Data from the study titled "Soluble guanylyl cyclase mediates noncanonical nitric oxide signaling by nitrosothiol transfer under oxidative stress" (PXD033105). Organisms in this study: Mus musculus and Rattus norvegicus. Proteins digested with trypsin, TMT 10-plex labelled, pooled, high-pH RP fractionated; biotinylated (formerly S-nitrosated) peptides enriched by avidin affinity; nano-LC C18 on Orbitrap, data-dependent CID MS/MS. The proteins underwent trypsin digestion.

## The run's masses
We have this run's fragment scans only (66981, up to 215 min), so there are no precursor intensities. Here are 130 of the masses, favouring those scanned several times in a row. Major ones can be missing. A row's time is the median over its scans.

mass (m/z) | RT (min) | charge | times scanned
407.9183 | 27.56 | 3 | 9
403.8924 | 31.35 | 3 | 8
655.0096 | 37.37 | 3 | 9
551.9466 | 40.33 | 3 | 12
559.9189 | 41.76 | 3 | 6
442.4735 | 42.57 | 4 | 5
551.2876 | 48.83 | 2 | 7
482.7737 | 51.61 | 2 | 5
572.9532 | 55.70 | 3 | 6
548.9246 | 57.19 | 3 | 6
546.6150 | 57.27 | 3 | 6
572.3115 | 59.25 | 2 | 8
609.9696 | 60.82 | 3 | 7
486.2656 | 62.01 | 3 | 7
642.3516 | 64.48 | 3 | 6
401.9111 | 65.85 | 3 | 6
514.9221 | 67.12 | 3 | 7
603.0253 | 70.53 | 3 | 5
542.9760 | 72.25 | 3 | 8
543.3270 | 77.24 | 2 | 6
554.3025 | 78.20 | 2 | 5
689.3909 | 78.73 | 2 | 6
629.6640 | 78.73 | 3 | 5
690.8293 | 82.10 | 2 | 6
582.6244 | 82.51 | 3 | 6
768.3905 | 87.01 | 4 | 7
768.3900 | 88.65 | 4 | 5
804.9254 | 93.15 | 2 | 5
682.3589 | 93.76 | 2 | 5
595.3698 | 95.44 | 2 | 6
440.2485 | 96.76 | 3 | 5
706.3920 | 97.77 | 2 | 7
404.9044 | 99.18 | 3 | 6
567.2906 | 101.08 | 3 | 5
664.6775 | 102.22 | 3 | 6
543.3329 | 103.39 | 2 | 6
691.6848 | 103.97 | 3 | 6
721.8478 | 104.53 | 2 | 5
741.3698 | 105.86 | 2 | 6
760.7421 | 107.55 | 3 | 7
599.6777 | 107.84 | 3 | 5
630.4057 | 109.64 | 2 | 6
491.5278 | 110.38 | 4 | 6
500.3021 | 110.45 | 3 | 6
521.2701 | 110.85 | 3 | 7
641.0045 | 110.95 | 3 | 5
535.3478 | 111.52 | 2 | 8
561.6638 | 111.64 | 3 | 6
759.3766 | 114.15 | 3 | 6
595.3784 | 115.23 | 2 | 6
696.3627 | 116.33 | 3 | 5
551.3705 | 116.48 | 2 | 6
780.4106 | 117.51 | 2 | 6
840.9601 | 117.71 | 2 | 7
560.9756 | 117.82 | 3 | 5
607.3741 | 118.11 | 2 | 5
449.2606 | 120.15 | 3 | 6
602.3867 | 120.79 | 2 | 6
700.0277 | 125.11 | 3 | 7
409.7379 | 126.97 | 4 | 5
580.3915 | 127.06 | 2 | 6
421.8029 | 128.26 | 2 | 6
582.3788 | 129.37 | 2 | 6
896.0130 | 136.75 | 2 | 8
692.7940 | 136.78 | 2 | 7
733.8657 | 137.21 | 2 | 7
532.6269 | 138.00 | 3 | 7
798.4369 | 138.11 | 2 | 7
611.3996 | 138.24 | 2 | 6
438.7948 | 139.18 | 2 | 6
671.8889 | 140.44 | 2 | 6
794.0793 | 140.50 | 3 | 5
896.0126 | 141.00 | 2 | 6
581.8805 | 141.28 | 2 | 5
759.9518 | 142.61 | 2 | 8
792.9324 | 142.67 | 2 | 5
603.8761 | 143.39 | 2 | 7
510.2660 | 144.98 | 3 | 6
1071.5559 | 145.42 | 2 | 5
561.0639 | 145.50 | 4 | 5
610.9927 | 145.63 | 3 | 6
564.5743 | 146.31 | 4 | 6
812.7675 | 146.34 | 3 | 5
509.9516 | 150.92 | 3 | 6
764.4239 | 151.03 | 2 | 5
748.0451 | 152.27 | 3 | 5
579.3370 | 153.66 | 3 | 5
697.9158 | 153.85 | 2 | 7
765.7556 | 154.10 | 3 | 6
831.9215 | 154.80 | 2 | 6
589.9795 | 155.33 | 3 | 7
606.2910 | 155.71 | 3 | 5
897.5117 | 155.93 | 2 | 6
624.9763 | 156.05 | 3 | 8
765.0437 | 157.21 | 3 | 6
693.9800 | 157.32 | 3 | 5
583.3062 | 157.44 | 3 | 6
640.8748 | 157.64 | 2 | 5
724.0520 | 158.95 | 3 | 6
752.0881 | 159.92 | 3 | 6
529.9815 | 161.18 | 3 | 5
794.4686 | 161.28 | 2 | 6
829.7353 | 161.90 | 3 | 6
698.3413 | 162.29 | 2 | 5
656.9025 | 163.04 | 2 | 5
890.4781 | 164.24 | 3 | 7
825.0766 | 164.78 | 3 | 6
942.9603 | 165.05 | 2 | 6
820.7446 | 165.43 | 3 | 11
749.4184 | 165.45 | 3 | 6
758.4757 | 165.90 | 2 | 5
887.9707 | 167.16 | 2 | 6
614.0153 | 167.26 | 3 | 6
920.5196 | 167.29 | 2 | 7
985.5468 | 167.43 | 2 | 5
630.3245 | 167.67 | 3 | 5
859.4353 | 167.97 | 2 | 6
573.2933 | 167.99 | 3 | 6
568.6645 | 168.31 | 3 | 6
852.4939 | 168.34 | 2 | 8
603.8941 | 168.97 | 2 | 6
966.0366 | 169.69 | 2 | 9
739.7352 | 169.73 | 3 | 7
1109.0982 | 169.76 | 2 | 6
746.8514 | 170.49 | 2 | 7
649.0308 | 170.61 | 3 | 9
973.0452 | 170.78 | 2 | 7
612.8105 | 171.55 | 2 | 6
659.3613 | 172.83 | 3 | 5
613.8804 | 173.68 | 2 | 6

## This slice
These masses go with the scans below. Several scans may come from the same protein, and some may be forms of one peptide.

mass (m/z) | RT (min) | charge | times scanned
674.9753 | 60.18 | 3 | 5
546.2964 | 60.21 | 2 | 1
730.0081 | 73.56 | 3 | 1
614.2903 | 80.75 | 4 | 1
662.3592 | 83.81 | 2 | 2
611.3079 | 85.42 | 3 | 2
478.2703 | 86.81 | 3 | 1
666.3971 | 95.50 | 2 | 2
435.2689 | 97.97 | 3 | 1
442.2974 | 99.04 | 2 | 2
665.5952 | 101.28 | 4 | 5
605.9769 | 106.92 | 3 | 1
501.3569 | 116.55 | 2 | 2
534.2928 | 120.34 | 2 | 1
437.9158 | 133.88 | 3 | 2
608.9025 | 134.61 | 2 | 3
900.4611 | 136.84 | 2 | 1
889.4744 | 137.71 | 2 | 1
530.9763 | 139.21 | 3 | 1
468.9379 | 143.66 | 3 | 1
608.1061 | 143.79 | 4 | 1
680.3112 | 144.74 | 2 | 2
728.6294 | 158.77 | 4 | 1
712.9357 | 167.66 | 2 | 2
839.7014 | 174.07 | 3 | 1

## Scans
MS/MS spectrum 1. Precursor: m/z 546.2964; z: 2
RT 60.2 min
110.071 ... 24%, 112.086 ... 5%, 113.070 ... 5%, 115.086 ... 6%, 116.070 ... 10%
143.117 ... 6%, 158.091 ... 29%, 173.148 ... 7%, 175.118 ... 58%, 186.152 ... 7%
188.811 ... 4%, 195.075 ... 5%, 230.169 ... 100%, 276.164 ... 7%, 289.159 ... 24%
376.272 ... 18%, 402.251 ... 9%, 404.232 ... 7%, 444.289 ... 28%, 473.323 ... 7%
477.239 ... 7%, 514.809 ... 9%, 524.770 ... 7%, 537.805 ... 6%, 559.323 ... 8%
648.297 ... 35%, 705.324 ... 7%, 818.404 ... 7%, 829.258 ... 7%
Best candidate: (+229.16)-SSEDGIVR (99%)
Matched peaks: 175.12 (y1), 444.29 (y4), 559.32 (y5), 404.23 (b2), 648.30 (b4), 705.32 (b5), 818.40 (b6), 158.09 (y1-NH3), 112.09 (R-NH3 immonium), 230.17 (cleaved tag)

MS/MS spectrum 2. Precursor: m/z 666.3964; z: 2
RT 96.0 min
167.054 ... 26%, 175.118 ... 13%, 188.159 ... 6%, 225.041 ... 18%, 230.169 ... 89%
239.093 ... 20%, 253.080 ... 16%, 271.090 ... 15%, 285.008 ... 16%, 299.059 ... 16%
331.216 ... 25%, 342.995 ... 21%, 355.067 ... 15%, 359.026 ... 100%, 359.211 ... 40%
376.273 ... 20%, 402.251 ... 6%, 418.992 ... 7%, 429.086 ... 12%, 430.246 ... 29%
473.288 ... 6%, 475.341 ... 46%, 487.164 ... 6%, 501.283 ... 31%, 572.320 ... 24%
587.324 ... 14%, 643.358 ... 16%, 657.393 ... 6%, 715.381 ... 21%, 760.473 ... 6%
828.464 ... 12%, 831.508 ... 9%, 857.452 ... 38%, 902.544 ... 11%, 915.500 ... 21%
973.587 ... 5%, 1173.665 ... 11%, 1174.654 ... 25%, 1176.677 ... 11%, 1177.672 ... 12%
Best candidate: (+229.16)-EAAAAVDVK(+229.16) (99%)
Matched peaks: 376.27 (y1), 475.34 (y2), 760.47 (y5), 831.51 (y6), 902.54 (y7), 973.59 (y8), 359.21 (b1), 430.25 (b2), 501.28 (b3), 572.32 (b4), 643.36 (b5), 857.45 (b7), 331.22 (a1), 402.25 (a2), 473.29 (a3), 657.39 (precursor-H2O++), 230.17 (cleaved tag)

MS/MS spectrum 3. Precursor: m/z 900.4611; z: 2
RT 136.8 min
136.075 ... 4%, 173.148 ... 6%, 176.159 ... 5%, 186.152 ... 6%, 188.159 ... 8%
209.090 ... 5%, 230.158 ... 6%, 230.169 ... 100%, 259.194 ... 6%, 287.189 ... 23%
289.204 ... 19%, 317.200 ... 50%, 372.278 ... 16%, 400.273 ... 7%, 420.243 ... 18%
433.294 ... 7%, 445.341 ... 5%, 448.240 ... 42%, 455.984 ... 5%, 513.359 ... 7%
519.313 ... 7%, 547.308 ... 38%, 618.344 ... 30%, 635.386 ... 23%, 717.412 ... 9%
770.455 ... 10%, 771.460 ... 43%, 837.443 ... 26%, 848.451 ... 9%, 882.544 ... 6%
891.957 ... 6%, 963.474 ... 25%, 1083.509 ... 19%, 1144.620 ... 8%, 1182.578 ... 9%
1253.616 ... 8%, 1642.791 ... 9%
Best candidate: (+229.16)-SMVAVMDSDTTGK(+229.16) (99%)
Matched peaks: 433.29 (y2), 635.39 (y4), 837.44 (y6), 1083.51 (y8), 1182.58 (y9), 1253.62 (y10), 317.20 (b1), 448.24 (b2), 547.31 (b3), 618.34 (b4), 717.41 (b5), 848.45 (b6), 963.47 (b7), 289.20 (a1), 420.24 (a2), 519.31 (a3), 230.17 (cleaved tag)

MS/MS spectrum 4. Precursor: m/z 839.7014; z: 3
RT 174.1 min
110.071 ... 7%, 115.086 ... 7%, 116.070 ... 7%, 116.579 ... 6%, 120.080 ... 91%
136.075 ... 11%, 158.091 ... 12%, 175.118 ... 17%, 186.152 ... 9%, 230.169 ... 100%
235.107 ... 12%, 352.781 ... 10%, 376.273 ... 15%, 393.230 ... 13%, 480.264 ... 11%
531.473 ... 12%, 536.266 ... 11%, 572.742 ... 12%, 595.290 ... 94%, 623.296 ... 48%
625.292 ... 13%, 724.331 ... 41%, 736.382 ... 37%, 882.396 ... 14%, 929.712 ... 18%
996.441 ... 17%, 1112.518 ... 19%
Best candidate: (+229.16)-YSDETGNM(+15.99)DFDNFISC(+45.99)LVR (99%)
Matched peaks: 175.12 (y1), 536.27 (y4), 623.30 (y5), 736.38 (y6), 1112.52 (y9), 393.23 (b1), 480.26 (b2), 595.29 (b3), 724.33 (b4), 882.40 (b6), 996.44 (b7), 158.09 (y1-NH3), 120.08 (F immonium), 136.08 (Y immonium), 230.17 (cleaved tag)

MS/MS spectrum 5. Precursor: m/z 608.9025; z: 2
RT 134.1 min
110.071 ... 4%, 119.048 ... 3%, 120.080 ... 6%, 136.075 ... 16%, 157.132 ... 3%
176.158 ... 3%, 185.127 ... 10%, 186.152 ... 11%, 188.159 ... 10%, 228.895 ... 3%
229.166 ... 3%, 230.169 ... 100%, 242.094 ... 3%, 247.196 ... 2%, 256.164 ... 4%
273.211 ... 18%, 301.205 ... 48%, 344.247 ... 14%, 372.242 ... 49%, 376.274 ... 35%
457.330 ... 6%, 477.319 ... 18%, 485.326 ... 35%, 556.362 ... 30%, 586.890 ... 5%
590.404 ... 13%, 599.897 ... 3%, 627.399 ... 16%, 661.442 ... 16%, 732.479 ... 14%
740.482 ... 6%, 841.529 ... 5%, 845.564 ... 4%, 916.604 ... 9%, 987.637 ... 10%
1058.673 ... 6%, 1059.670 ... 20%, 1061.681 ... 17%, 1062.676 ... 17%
Best candidate: (+229.16)-AALAALTK(+229.16) (99%)
Matched peaks: 376.27 (y1), 477.32 (y2), 590.40 (y3), 661.44 (y4), 732.48 (y5), 845.56 (y6), 916.60 (y7), 301.21 (b1), 372.24 (b2), 485.33 (b3), 556.36 (b4), 627.40 (b5), 740.48 (b6), 841.53 (b7), 273.21 (a1), 344.25 (a2), 457.33 (a3), 599.90 (precursor-H2O++), 157.13 (int(AL-CO)), 185.13 (int(AL)), 256.16 (int(ALA)), 230.17 (cleaved tag)

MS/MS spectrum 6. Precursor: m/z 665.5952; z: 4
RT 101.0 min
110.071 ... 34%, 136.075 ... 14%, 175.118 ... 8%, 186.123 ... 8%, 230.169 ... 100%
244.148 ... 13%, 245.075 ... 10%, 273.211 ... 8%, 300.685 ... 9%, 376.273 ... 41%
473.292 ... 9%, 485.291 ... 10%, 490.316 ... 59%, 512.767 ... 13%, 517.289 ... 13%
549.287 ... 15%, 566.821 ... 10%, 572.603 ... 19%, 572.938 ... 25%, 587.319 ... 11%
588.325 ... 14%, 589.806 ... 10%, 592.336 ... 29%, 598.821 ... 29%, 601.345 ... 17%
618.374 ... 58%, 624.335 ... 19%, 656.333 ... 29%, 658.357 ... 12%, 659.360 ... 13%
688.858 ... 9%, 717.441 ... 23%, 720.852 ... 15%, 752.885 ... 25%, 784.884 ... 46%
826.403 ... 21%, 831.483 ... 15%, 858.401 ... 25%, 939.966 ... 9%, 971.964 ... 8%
Best candidate: unassigned

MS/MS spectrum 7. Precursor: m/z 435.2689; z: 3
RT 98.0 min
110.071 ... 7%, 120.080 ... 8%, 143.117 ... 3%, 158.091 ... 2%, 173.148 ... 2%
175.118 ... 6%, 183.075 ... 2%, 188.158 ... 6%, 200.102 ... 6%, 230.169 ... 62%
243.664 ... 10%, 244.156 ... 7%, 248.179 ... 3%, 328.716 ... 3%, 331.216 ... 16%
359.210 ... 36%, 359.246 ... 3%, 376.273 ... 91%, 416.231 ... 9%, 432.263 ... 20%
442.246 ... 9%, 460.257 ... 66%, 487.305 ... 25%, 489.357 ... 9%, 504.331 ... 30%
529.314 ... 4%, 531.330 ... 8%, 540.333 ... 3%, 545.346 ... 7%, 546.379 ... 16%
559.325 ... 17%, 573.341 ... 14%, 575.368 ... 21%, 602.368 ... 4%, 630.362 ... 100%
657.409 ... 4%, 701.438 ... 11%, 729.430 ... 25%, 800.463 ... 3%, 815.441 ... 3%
Best candidate: (+229.16)-ETVAQGLK(+229.16) (99%)
Matched peaks: 376.27 (y1), 489.36 (y2), 546.38 (y3), 359.21 (b1), 460.26 (b2), 559.33 (b3), 630.36 (b4), 815.44 (b6), 359.25 (y1-NH3), 657.41 (y4-NH3), 442.25 (b2-H2O), 331.22 (a1), 432.26 (a2), 531.33 (a3), 602.37 (a4), 200.10 (int(AQ)), 230.17 (cleaved tag)

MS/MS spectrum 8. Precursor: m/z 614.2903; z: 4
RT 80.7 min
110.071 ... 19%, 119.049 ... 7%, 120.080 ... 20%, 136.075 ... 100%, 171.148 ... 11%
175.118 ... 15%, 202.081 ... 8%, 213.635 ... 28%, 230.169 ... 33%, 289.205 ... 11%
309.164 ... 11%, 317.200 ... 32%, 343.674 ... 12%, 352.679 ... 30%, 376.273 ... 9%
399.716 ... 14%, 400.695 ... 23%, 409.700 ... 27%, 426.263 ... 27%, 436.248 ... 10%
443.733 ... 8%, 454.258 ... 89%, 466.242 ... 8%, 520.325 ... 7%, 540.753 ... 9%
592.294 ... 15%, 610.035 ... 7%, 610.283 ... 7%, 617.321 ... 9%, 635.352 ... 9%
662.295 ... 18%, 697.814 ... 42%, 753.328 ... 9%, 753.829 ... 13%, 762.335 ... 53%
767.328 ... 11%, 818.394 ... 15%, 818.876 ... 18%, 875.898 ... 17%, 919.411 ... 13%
Best candidate: (+229.16)-SHYSNIEANESEEERQFR (99%)
Matched peaks: 175.12 (y1), 540.75 (y8++), 662.30 (y10++), 697.81 (y11++), 762.34 (y12++), 818.88 (y13++), 875.90 (y14++), 919.41 (y15++), 317.20 (b1), 454.26 (b2), 617.32 (b3), 309.16 (b3++), 352.68 (b4++), 818.39 (b5), 409.70 (b5++), 466.24 (b6++), 753.33 (y12-H2O++), 753.83 (y12-NH3++), 436.25 (b2-H2O), 343.67 (b4-H2O++), 400.70 (b5-H2O++), 289.21 (a1), 426.26 (a2), 610.04 (precursor-NH3++++), 202.08 (int(SN)), 110.07 (H immonium), 120.08 (F immonium), 136.08 (Y immonium), 230.17 (cleaved tag), 610.28 (precursor-NH3++++ isotope)

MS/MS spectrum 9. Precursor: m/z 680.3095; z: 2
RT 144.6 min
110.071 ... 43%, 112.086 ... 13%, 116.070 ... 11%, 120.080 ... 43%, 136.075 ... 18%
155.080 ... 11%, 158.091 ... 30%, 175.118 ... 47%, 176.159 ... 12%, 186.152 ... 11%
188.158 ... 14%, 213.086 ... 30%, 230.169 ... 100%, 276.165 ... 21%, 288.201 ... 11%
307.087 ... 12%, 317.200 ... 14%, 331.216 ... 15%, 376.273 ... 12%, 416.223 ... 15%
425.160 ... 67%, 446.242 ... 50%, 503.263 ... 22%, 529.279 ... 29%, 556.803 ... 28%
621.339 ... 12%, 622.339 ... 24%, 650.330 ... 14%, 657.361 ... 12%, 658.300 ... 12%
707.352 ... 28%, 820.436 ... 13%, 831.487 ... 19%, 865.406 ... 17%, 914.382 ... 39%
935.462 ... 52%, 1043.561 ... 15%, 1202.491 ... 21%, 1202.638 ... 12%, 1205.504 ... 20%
Best candidate: (+229.16)-TDGFGIDTC(+45.99)R (99%)
Matched peaks: 175.12 (y1), 425.16 (y3), 914.38 (y8), 331.22 (b1), 446.24 (b2), 503.26 (b3), 650.33 (b4), 707.35 (b5), 820.44 (b6), 935.46 (b7), 158.09 (y1-NH3), 307.09 (y2-NH3), 622.34 (a4), 112.09 (R-NH3 immonium), 120.08 (F immonium), 230.17 (cleaved tag)
Probable co-eluting peptide: (+229.16)-YLDEDTIYHLQPSGR/3 at m/z 679.34, with 416.22 (y4), 621.34 (b3), 657.36 (y6), 865.41 (b5)

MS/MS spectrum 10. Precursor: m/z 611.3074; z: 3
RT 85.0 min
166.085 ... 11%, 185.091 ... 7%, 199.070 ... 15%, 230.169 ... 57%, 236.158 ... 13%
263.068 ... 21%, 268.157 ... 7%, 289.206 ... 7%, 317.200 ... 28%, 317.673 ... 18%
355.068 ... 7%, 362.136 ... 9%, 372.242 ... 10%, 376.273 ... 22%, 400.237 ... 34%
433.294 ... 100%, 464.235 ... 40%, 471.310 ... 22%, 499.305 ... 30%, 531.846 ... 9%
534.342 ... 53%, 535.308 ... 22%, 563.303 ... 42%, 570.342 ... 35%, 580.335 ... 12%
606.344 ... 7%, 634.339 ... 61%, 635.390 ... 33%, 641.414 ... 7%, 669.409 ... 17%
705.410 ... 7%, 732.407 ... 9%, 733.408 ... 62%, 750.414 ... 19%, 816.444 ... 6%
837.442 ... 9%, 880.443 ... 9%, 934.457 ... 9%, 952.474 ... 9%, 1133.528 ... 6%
Compared with scan 3, this peptide measures about 31.99 Da heavier. Recurring here: scan 3's b1, y2, y4 and y6. Moved by the same mass: scan 3's b6 to 880.44.
Best candidate: (+229.16)-SM(+15.99)VAVM(+15.99)DSDTTGK(+229.16) (99%)
Matched peaks: 376.27 (y1), 433.29 (y2), 534.34 (y3), 635.39 (y4), 750.41 (y5), 837.44 (y6), 952.47 (y7), 317.20 (b1), 464.24 (b2), 563.30 (b3), 634.34 (b4), 733.41 (b5), 880.44 (b6), 732.41 (y5-H2O), 934.46 (y7-H2O), 400.24 (b2-CH4SO), 499.31 (b3-CH4SO), 570.34 (b4-CH4SO), 669.41 (b5-CH4SO), 816.44 (b6-CH4SO), 1133.53 (b9-CH4SO), 289.21 (a1), 535.31 (a3), 606.34 (a4), 705.41 (a5), 263.07 (int(M(+15.99)D)), 362.14 (int(VM(+15.99)D)), 230.17 (cleaved tag)

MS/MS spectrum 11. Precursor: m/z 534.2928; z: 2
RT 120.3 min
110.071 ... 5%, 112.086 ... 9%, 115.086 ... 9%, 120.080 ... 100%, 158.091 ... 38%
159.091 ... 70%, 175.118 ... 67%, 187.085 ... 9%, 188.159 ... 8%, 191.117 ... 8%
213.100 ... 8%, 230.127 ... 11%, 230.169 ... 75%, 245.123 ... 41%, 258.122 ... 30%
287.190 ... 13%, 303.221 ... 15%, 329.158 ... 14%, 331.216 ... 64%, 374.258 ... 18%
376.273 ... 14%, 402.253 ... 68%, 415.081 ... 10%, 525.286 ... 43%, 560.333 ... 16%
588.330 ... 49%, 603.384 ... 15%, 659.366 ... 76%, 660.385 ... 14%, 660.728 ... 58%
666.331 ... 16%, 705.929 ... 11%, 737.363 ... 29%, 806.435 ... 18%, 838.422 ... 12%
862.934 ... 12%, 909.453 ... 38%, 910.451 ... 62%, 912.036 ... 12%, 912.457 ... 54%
Best candidate: (+229.16)-TAWAFSR (99%)
Matched peaks: 175.12 (y1), 666.33 (y5), 737.36 (y6), 331.22 (b1), 402.25 (b2), 588.33 (b3), 659.37 (b4), 806.44 (b5), 158.09 (y1-NH3), 245.12 (y2-NH3), 303.22 (a1), 374.26 (a2), 560.33 (a3), 525.29 (precursor-H2O++), 230.13 (int(AW-CO)), 258.12 (int(AW)), 329.16 (int(AWA)), 112.09 (R-NH3 immonium), 120.08 (F immonium), 159.09 (W immonium), 230.17 (cleaved tag)

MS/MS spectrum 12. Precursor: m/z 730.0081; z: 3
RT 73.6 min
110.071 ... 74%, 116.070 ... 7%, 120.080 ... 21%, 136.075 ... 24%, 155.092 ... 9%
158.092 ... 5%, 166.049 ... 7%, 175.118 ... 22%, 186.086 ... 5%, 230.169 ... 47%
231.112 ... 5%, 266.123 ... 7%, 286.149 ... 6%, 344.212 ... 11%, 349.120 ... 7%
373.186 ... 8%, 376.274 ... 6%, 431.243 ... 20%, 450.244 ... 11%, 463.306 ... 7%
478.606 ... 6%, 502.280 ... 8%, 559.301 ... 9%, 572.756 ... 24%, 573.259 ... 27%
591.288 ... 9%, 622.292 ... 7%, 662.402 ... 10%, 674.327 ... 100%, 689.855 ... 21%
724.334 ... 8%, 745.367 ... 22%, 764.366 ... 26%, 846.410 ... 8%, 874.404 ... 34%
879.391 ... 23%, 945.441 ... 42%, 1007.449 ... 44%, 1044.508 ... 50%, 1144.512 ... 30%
Best candidate: (+229.16)-NSAGDAEAVHQDGQEFQR (99%)
Matched peaks: 175.12 (y1), 450.24 (y3), 764.37 (y6), 879.39 (y7), 1007.45 (y8), 1144.51 (y9), 572.76 (y9++), 622.29 (y10++), 344.21 (b1), 431.24 (b2), 502.28 (b3), 559.30 (b4), 674.33 (b5), 745.37 (b6), 874.40 (b7), 945.44 (b8), 1044.51 (b9), 591.29 (b10++), 158.09 (y1-NH3), 286.15 (y2-NH3), 846.41 (a7), 724.33 (precursor-NH3+++), 186.09 (int(GQ)), 266.12 (int(HQ)), 110.07 (H immonium), 120.08 (F immonium), 230.17 (cleaved tag), 573.26 (y9++ isotope)

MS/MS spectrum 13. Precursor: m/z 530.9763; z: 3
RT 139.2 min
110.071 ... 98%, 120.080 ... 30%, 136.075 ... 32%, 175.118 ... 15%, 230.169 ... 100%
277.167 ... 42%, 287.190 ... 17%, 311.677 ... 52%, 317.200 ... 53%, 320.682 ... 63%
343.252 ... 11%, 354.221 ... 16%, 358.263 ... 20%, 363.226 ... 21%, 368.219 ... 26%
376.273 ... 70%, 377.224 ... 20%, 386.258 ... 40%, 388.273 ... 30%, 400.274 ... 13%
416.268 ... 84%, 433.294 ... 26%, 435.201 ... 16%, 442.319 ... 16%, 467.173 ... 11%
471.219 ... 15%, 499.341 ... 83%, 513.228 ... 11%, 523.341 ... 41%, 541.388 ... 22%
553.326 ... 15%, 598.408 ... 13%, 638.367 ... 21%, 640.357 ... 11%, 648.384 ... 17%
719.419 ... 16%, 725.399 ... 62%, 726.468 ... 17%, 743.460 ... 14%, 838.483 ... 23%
Best candidate: (+229.16)-SVHSLISDFK(+229.16) (99%)
Matched peaks: 376.27 (y1), 523.34 (y2), 638.37 (y3), 725.40 (y4), 838.48 (y5), 317.20 (b1), 416.27 (b2), 553.33 (b3), 277.17 (b3++), 640.36 (b4), 320.68 (b4++), 377.22 (b5++), 358.26 (y1-H2O), 311.68 (b4-H2O++), 368.22 (b5-H2O++), 388.27 (a2), 110.07 (H immonium), 120.08 (F immonium), 230.17 (cleaved tag)

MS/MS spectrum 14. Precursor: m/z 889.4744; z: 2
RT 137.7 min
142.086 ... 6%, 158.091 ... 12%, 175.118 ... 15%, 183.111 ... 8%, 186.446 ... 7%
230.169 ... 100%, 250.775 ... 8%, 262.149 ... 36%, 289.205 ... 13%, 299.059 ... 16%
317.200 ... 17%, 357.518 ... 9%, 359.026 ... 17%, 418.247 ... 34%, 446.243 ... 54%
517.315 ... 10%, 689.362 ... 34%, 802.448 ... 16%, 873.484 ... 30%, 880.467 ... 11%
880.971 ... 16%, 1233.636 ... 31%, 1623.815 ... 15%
Best candidate: (+229.16)-SEVGSLALQSVSESR (99%)
Matched peaks: 175.12 (y1), 262.15 (y2), 1233.64 (y12), 317.20 (b1), 446.24 (b2), 689.36 (b5), 802.45 (b6), 873.48 (b7), 158.09 (y1-NH3), 289.21 (a1), 418.25 (a2), 517.32 (a3), 880.47 (precursor-H2O++), 230.17 (cleaved tag), 880.97 (precursor-H2O++ isotope)

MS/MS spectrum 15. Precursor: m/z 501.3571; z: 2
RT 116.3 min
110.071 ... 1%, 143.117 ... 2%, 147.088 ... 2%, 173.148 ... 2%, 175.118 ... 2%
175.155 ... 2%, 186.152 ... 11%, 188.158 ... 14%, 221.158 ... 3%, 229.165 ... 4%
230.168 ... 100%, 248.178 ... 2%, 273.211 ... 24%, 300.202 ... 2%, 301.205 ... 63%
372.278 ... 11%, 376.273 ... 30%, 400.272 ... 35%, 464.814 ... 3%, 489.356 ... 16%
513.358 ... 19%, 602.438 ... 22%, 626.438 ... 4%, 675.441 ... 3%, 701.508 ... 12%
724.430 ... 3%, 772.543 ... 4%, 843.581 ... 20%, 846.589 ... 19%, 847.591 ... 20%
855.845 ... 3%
Best candidate: none found

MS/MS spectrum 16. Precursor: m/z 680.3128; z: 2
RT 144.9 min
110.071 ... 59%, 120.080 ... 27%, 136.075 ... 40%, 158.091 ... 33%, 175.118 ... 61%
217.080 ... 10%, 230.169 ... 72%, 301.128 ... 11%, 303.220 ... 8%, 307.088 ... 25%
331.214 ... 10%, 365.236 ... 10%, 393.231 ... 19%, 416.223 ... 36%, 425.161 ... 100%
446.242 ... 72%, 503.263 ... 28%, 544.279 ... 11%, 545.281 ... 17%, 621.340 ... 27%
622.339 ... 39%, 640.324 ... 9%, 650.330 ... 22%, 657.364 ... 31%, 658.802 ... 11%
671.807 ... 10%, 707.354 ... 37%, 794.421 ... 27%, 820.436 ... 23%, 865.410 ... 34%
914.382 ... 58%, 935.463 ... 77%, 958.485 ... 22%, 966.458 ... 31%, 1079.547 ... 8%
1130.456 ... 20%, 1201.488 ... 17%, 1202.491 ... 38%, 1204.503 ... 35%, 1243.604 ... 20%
Same precursor as scan 9 and at about the same time. The peaks in common include that scan's b3, b4, b5, b6, b7, y1, y3 and y8.
Best candidate: (+229.16)-TDGFGIDTC(+45.99)R (99%)
Matched peaks: 175.12 (y1), 425.16 (y3), 914.38 (y8), 331.21 (b1), 446.24 (b2), 503.26 (b3), 650.33 (b4), 707.35 (b5), 820.44 (b6), 935.46 (b7), 158.09 (y1-NH3), 307.09 (y2-NH3), 303.22 (a1), 622.34 (a4), 217.08 (int(DT)), 120.08 (F immonium), 230.17 (cleaved tag)
Probable co-eluting peptide: (+229.16)-YLDEDTIYHLQPSGR/3 at m/z 679.34, with 416.22 (y4), 544.28 (y5), 621.34 (b3), 657.36 (y6), 794.42 (y7), 865.41 (b5), 966.46 (b6)

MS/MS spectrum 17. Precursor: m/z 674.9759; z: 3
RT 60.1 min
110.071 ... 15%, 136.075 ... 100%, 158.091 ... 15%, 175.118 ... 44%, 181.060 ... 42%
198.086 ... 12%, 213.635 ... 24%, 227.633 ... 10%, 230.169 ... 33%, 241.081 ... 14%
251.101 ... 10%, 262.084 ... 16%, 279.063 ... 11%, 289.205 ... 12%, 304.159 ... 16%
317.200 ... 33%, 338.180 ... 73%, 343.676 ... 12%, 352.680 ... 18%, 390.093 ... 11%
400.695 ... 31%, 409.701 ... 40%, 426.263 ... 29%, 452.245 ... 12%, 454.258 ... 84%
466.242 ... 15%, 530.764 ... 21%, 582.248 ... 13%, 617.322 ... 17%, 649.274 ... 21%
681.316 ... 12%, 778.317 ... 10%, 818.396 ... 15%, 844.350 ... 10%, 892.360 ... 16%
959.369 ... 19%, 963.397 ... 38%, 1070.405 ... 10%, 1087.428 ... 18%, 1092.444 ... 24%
Compared with scan 8, this peptide measures about 431.23 Da lighter. Recurring here: that scan's b1, b2, b3, b4++, b5, b5++, b6++ and y1.
Best candidate: (+229.16)-SHYSNIEANESEEER (99%)
Matched peaks: 175.12 (y1), 304.16 (y2), 649.27 (y5), 778.32 (y6), 892.36 (y7), 963.40 (y8), 1092.44 (y9), 317.20 (b1), 454.26 (b2), 227.63 (b2++), 617.32 (b3), 352.68 (b4++), 818.40 (b5), 409.70 (b5++), 466.24 (b6++), 530.76 (b7++), 158.09 (y1-NH3), 343.68 (b4-H2O++), 400.70 (b5-H2O++), 289.21 (a1), 426.26 (a2), 251.10 (int(YS)), 110.07 (H immonium), 136.08 (Y immonium), 230.17 (cleaved tag)

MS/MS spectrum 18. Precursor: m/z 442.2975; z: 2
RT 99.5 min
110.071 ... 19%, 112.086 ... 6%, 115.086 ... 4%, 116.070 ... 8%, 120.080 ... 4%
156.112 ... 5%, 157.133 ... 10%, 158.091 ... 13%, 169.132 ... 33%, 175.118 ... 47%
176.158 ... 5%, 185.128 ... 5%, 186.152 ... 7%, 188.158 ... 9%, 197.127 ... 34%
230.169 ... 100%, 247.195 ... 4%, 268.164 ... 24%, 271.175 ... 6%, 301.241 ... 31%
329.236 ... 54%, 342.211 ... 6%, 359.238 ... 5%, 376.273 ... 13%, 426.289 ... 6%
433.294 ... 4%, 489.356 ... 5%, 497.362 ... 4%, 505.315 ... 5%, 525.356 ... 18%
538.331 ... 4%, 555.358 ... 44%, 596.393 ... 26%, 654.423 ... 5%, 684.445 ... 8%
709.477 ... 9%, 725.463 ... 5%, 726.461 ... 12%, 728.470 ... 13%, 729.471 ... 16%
Best candidate: no reliable match

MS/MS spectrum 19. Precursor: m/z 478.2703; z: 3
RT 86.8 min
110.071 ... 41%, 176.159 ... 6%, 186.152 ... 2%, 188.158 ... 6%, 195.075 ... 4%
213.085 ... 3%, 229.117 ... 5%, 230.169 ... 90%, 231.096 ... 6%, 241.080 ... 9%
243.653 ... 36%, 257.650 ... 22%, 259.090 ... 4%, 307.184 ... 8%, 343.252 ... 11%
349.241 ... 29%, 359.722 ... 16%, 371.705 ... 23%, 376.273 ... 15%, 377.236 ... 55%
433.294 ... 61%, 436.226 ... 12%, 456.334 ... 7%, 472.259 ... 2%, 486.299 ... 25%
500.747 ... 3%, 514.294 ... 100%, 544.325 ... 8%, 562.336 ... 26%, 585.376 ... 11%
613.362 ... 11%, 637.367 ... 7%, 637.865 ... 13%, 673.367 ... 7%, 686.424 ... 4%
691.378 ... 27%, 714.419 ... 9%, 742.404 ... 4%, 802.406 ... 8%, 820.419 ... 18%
Best candidate: unknown

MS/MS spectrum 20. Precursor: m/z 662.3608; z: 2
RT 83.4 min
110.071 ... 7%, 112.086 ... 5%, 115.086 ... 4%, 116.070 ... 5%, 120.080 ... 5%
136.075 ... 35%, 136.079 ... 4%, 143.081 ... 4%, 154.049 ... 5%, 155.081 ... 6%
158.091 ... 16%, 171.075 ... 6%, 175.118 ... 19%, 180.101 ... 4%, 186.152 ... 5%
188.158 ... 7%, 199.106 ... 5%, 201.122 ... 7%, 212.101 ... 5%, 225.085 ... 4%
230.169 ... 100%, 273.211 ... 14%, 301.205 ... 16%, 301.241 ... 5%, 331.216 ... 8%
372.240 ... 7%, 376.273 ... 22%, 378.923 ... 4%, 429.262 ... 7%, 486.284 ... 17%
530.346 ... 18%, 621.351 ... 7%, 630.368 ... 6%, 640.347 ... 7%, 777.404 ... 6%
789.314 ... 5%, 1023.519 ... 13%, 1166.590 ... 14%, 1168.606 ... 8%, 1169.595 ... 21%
Best candidate: (+229.16)-AAGGYQTITGR (99%)
Matched peaks: 175.12 (y1), 1023.52 (y10), 301.21 (b1), 372.24 (b2), 429.26 (b3), 486.28 (b4), 777.40 (b6), 158.09 (y1-NH3), 273.21 (a1), 112.09 (R-NH3 immonium), 136.08 (Y immonium), 230.17 (cleaved tag)

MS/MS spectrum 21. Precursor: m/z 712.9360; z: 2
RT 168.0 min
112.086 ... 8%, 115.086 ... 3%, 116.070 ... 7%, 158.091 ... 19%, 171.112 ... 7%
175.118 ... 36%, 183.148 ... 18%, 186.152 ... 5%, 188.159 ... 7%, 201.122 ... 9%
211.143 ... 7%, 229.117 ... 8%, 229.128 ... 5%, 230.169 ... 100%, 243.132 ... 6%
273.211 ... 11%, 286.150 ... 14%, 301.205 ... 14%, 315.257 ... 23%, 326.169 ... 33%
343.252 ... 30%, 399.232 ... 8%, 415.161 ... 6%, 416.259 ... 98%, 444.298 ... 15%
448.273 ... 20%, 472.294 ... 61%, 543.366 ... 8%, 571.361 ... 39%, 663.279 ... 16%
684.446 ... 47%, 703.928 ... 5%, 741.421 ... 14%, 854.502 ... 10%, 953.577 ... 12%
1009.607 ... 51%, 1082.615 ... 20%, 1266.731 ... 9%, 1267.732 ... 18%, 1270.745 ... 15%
Best candidate: (+229.16)-IEVLPIDIGAR (99%)
Matched peaks: 175.12 (y1), 416.26 (y4), 741.42 (y7), 854.50 (y8), 953.58 (y9), 1082.62 (y10), 343.25 (b1), 472.29 (b2), 571.36 (b3), 684.45 (b4), 1009.61 (b7), 158.09 (y1-NH3), 229.13 (y2-NH3), 286.15 (y3-NH3), 399.23 (y4-NH3), 315.26 (a1), 444.30 (a2), 543.37 (a3), 703.93 (precursor-H2O++), 171.11 (int(IG)), 183.15 (int(LP-CO)), 201.12 (int(EV-CO)), 211.14 (int(LP)), 229.12 (int(EV)), 326.17 (int(PID)), 112.09 (R-NH3 immonium), 230.17 (cleaved tag)

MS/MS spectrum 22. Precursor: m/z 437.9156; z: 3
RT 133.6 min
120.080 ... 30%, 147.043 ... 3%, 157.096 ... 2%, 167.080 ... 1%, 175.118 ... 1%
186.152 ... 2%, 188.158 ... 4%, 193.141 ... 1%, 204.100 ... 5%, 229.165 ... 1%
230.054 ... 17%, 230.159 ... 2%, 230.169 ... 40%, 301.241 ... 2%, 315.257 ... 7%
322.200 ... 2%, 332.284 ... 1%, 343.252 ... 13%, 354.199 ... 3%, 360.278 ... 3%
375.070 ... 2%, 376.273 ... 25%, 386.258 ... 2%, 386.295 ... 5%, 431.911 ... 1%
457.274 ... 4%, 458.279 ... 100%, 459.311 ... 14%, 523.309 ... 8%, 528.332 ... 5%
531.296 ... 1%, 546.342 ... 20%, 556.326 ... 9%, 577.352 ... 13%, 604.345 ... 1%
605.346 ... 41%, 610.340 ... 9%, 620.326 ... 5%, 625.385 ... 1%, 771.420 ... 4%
Best candidate: (+229.16)-LDFPSM(+15.99)K(+229.16) (99%)
Matched peaks: 376.27 (y1), 523.31 (y2), 610.34 (y3), 354.20 (y4++), 343.25 (b1), 458.28 (b2), 605.35 (b3), 459.31 (y2-CH4SO), 546.34 (y3-CH4SO), 322.20 (y4-CH4SO++), 771.42 (b5-H2O), 315.26 (a1), 577.35 (a3), 431.91 (precursor-H2O+++), 120.08 (F immonium), 230.17 (cleaved tag)

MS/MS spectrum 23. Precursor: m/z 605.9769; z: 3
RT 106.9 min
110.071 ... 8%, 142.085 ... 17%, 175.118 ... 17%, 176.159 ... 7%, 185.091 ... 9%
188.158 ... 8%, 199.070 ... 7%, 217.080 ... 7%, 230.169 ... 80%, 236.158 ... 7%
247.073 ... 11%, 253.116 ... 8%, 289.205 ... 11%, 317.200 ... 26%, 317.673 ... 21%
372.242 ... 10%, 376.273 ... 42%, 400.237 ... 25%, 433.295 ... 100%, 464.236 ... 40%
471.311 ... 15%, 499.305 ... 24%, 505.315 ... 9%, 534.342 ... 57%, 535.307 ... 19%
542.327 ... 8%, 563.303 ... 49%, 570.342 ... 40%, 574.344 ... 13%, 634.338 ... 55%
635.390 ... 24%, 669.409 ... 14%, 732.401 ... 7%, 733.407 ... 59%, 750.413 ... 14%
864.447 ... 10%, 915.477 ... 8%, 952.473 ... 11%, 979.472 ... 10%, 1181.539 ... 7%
Against scan 10, the neutral mass is about 15.99 Da lighter. Shared peaks include scan 10's b4, b5, y1, y2, y3, y4, y5 and y7. Shifted by that mass: scan 10's b6 to 864.45.
Best candidate: (+229.16)-SM(+15.99)VAVMDSDTTGK(+229.16) (99%)
Matched peaks: 376.27 (y1), 433.30 (y2), 534.34 (y3), 635.39 (y4), 750.41 (y5), 952.47 (y7), 317.20 (b1), 464.24 (b2), 563.30 (b3), 634.34 (b4), 733.41 (b5), 864.45 (b6), 979.47 (b7), 1181.54 (b9), 732.40 (y5-H2O), 400.24 (b2-CH4SO), 499.31 (b3-CH4SO), 570.34 (b4-CH4SO), 669.41 (b5-CH4SO), 915.48 (b7-CH4SO), 289.21 (a1), 535.31 (a3), 199.07 (int(DT-H2O)), 217.08 (int(DT)), 247.07 (int(MD)), 230.17 (cleaved tag)

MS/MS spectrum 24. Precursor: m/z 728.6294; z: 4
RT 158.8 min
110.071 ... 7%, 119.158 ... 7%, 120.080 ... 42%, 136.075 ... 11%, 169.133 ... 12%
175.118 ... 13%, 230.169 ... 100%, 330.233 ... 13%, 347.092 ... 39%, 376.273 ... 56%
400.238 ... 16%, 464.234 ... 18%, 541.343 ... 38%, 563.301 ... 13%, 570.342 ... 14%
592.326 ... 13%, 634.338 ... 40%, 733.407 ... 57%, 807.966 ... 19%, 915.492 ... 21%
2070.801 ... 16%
Compared with scan 10, this peptide measures about 1079.59 Da heavier. Recurring here: scan 10's b2, b3, b4, b5 and y1.
Best candidate: (+229.16)-SM(+15.99)VAVM(+15.99)DSDTTGK(+229.16)LGFEEFK(+229.16) (90%)
Matched peaks: 376.27 (y1), 915.49 (y12++), 464.23 (b2), 563.30 (b3), 634.34 (b4), 733.41 (b5), 400.24 (b2-CH4SO), 570.34 (b4-CH4SO), 120.08 (F immonium), 230.17 (cleaved tag)

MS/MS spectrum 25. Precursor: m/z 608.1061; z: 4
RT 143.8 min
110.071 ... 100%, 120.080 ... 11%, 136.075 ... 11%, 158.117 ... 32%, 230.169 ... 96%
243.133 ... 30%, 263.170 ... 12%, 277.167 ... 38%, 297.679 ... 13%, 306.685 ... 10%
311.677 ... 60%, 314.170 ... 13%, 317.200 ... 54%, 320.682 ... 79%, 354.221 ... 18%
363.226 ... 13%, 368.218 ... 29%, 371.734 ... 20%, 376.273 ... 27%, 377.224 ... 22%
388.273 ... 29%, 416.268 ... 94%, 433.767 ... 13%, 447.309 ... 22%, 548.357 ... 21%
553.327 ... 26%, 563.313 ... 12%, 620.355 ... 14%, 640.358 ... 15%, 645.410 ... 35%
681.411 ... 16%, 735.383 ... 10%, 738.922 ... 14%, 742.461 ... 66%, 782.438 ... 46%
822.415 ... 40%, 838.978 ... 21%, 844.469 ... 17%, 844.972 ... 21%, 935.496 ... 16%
Relative to scan 13, the neutral mass is about 838.49 Da heavier. The peaks in common include that scan's b1, b2, b3, b3++, b4, b4++, b5++ and y1.
Best candidate: (+229.16)-SVHSLISDFK(+229.16)DPPTAK(+229.16) (90%)
Matched peaks: 376.27 (y1), 447.31 (y2), 548.36 (y3), 645.41 (y4), 742.46 (y5), 371.73 (y5++), 681.41 (y8++), 738.92 (y9++), 782.44 (y10++), 838.98 (y11++), 317.20 (b1), 416.27 (b2), 553.33 (b3), 277.17 (b3++), 640.36 (b4), 320.68 (b4++), 377.22 (b5++), 433.77 (b6++), 844.47 (b11++), 563.31 (b11+++), 311.68 (b4-H2O++), 368.22 (b5-H2O++), 388.27 (a2), 620.36 (int(DFK(+229.16))), 735.38 (int(DFK(+229.16)D)), 110.07 (H immonium), 120.08 (F immonium), 230.17 (cleaved tag), 844.97 (b11++ isotope)

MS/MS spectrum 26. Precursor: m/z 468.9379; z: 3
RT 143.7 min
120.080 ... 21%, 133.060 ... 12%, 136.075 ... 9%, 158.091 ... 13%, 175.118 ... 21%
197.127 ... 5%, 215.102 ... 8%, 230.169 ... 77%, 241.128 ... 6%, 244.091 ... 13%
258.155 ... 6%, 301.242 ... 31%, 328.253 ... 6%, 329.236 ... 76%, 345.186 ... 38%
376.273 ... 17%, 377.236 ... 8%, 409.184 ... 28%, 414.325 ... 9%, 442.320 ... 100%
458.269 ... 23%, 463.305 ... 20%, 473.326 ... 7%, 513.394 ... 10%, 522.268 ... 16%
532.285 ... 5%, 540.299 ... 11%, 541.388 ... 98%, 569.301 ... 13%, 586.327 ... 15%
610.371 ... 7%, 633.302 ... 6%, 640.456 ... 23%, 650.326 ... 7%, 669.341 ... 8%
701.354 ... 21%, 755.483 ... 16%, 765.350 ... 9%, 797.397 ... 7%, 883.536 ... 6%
Best candidate: (+229.16)-VLVVDQLSM(+15.99)R (99%)
Matched peaks: 175.12 (y1), 409.18 (y3), 522.27 (y4), 650.33 (y5), 765.35 (y6), 329.24 (b1), 442.32 (b2), 541.39 (b3), 640.46 (b4), 755.48 (b5), 883.54 (b6), 158.09 (y1-NH3), 258.16 (y2-CH4SO), 345.19 (y3-CH4SO), 458.27 (y4-CH4SO), 586.33 (y5-CH4SO), 633.30 (y5-NH3), 701.35 (y6-CH4SO), 301.24 (a1), 414.33 (a2), 513.39 (a3), 215.10 (int(VD)), 244.09 (int(DQ)), 230.17 (cleaved tag)

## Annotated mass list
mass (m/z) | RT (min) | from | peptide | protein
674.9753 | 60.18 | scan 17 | (+229.16)-SHYSNIEANESEEER | Capns1
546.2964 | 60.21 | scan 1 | (+229.16)-SSEDGIVR | Pja2
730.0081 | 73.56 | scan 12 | (+229.16)-NSAGDAEAVHQDGQEFQR | Pja2
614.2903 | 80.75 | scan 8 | (+229.16)-SHYSNIEANESEEERQFR | Capns1
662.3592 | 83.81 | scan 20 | (+229.16)-AAGGYQTITGR | Pja2
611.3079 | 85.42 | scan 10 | (+229.16)-SM(+15.99)VAVM(+15.99)DSDTTGK(+229.16) | Capns1
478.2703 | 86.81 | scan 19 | unknown | -
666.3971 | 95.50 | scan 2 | (+229.16)-EAAAAVDVK(+229.16) | Dip2b
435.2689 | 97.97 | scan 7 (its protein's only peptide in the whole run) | (+229.16)-ETVAQGLK(+229.16) | Saal1 (rests on one peptide)
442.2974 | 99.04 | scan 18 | unknown | -
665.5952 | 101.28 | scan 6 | unknown | -
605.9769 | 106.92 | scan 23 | (+229.16)-SM(+15.99)VAVMDSDTTGK(+229.16) | Capns1
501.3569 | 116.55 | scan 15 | unknown | -
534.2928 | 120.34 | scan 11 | (+229.16)-TAWAFSR | Glo1
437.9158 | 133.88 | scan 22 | (+229.16)-LDFPSM(+15.99)K(+229.16) | Glo1
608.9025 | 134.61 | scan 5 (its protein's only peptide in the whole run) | (+229.16)-AALAALTK(+229.16) | Sec23ip (rests on one peptide)
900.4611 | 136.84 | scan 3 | (+229.16)-SMVAVMDSDTTGK(+229.16) | Capns1
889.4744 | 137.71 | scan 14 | (+229.16)-SEVGSLALQSVSESR | Nab1
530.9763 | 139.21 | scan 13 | (+229.16)-SVHSLISDFK(+229.16) | Stxbp1
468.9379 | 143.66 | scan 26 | (+229.16)-VLVVDQLSM(+15.99)R | Stxbp1
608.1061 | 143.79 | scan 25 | (+229.16)-SVHSLISDFK(+229.16)DPPTAK(+229.16) | Stxbp1
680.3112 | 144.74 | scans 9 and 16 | (+229.16)-TDGFGIDTC(+45.99)R | Capns1
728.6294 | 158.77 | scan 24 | (+229.16)-SM(+15.99)VAVM(+15.99)DSDTTGK(+229.16)LGFEEFK(+229.16) | Capns1
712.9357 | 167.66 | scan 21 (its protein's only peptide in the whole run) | (+229.16)-IEVLPIDIGAR | Usp6nl (rests on one peptide)
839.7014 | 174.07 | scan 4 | (+229.16)-YSDETGNM(+15.99)DFDNFISC(+45.99)LVR | Capns1

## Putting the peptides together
- Scans 1, 12 and 20: 3 peptides of E3 ubiquitin-protein ligase Praja-2 (Pja2, Q63364, Rattus norvegicus). These scans cover residues 24-34 and 240-265 of its 707 residues.
- Scans 3, 4, 8, 9, 10, 16, 17, 23 and 24: 6 peptides of Calpain small subunit 1 (Capns1, Q64537, Rattus norvegicus). These scans cover residues 87-104, 138-167 and 219-237 of its 270 residues.
- Scans 11 and 22: 2 peptides of Lactoylglutathione lyase (Glo1, Q6P7Q4, Rattus norvegicus). These scans cover residues 61-67 and 89-95 of its 184 residues.
- Scans 13, 25 and 26: 3 peptides of Syntaxin-binding protein 1 (Stxbp1, P61765, Rattus norvegicus). These scans cover residues 30-39 and 83-98 of its 594 residues.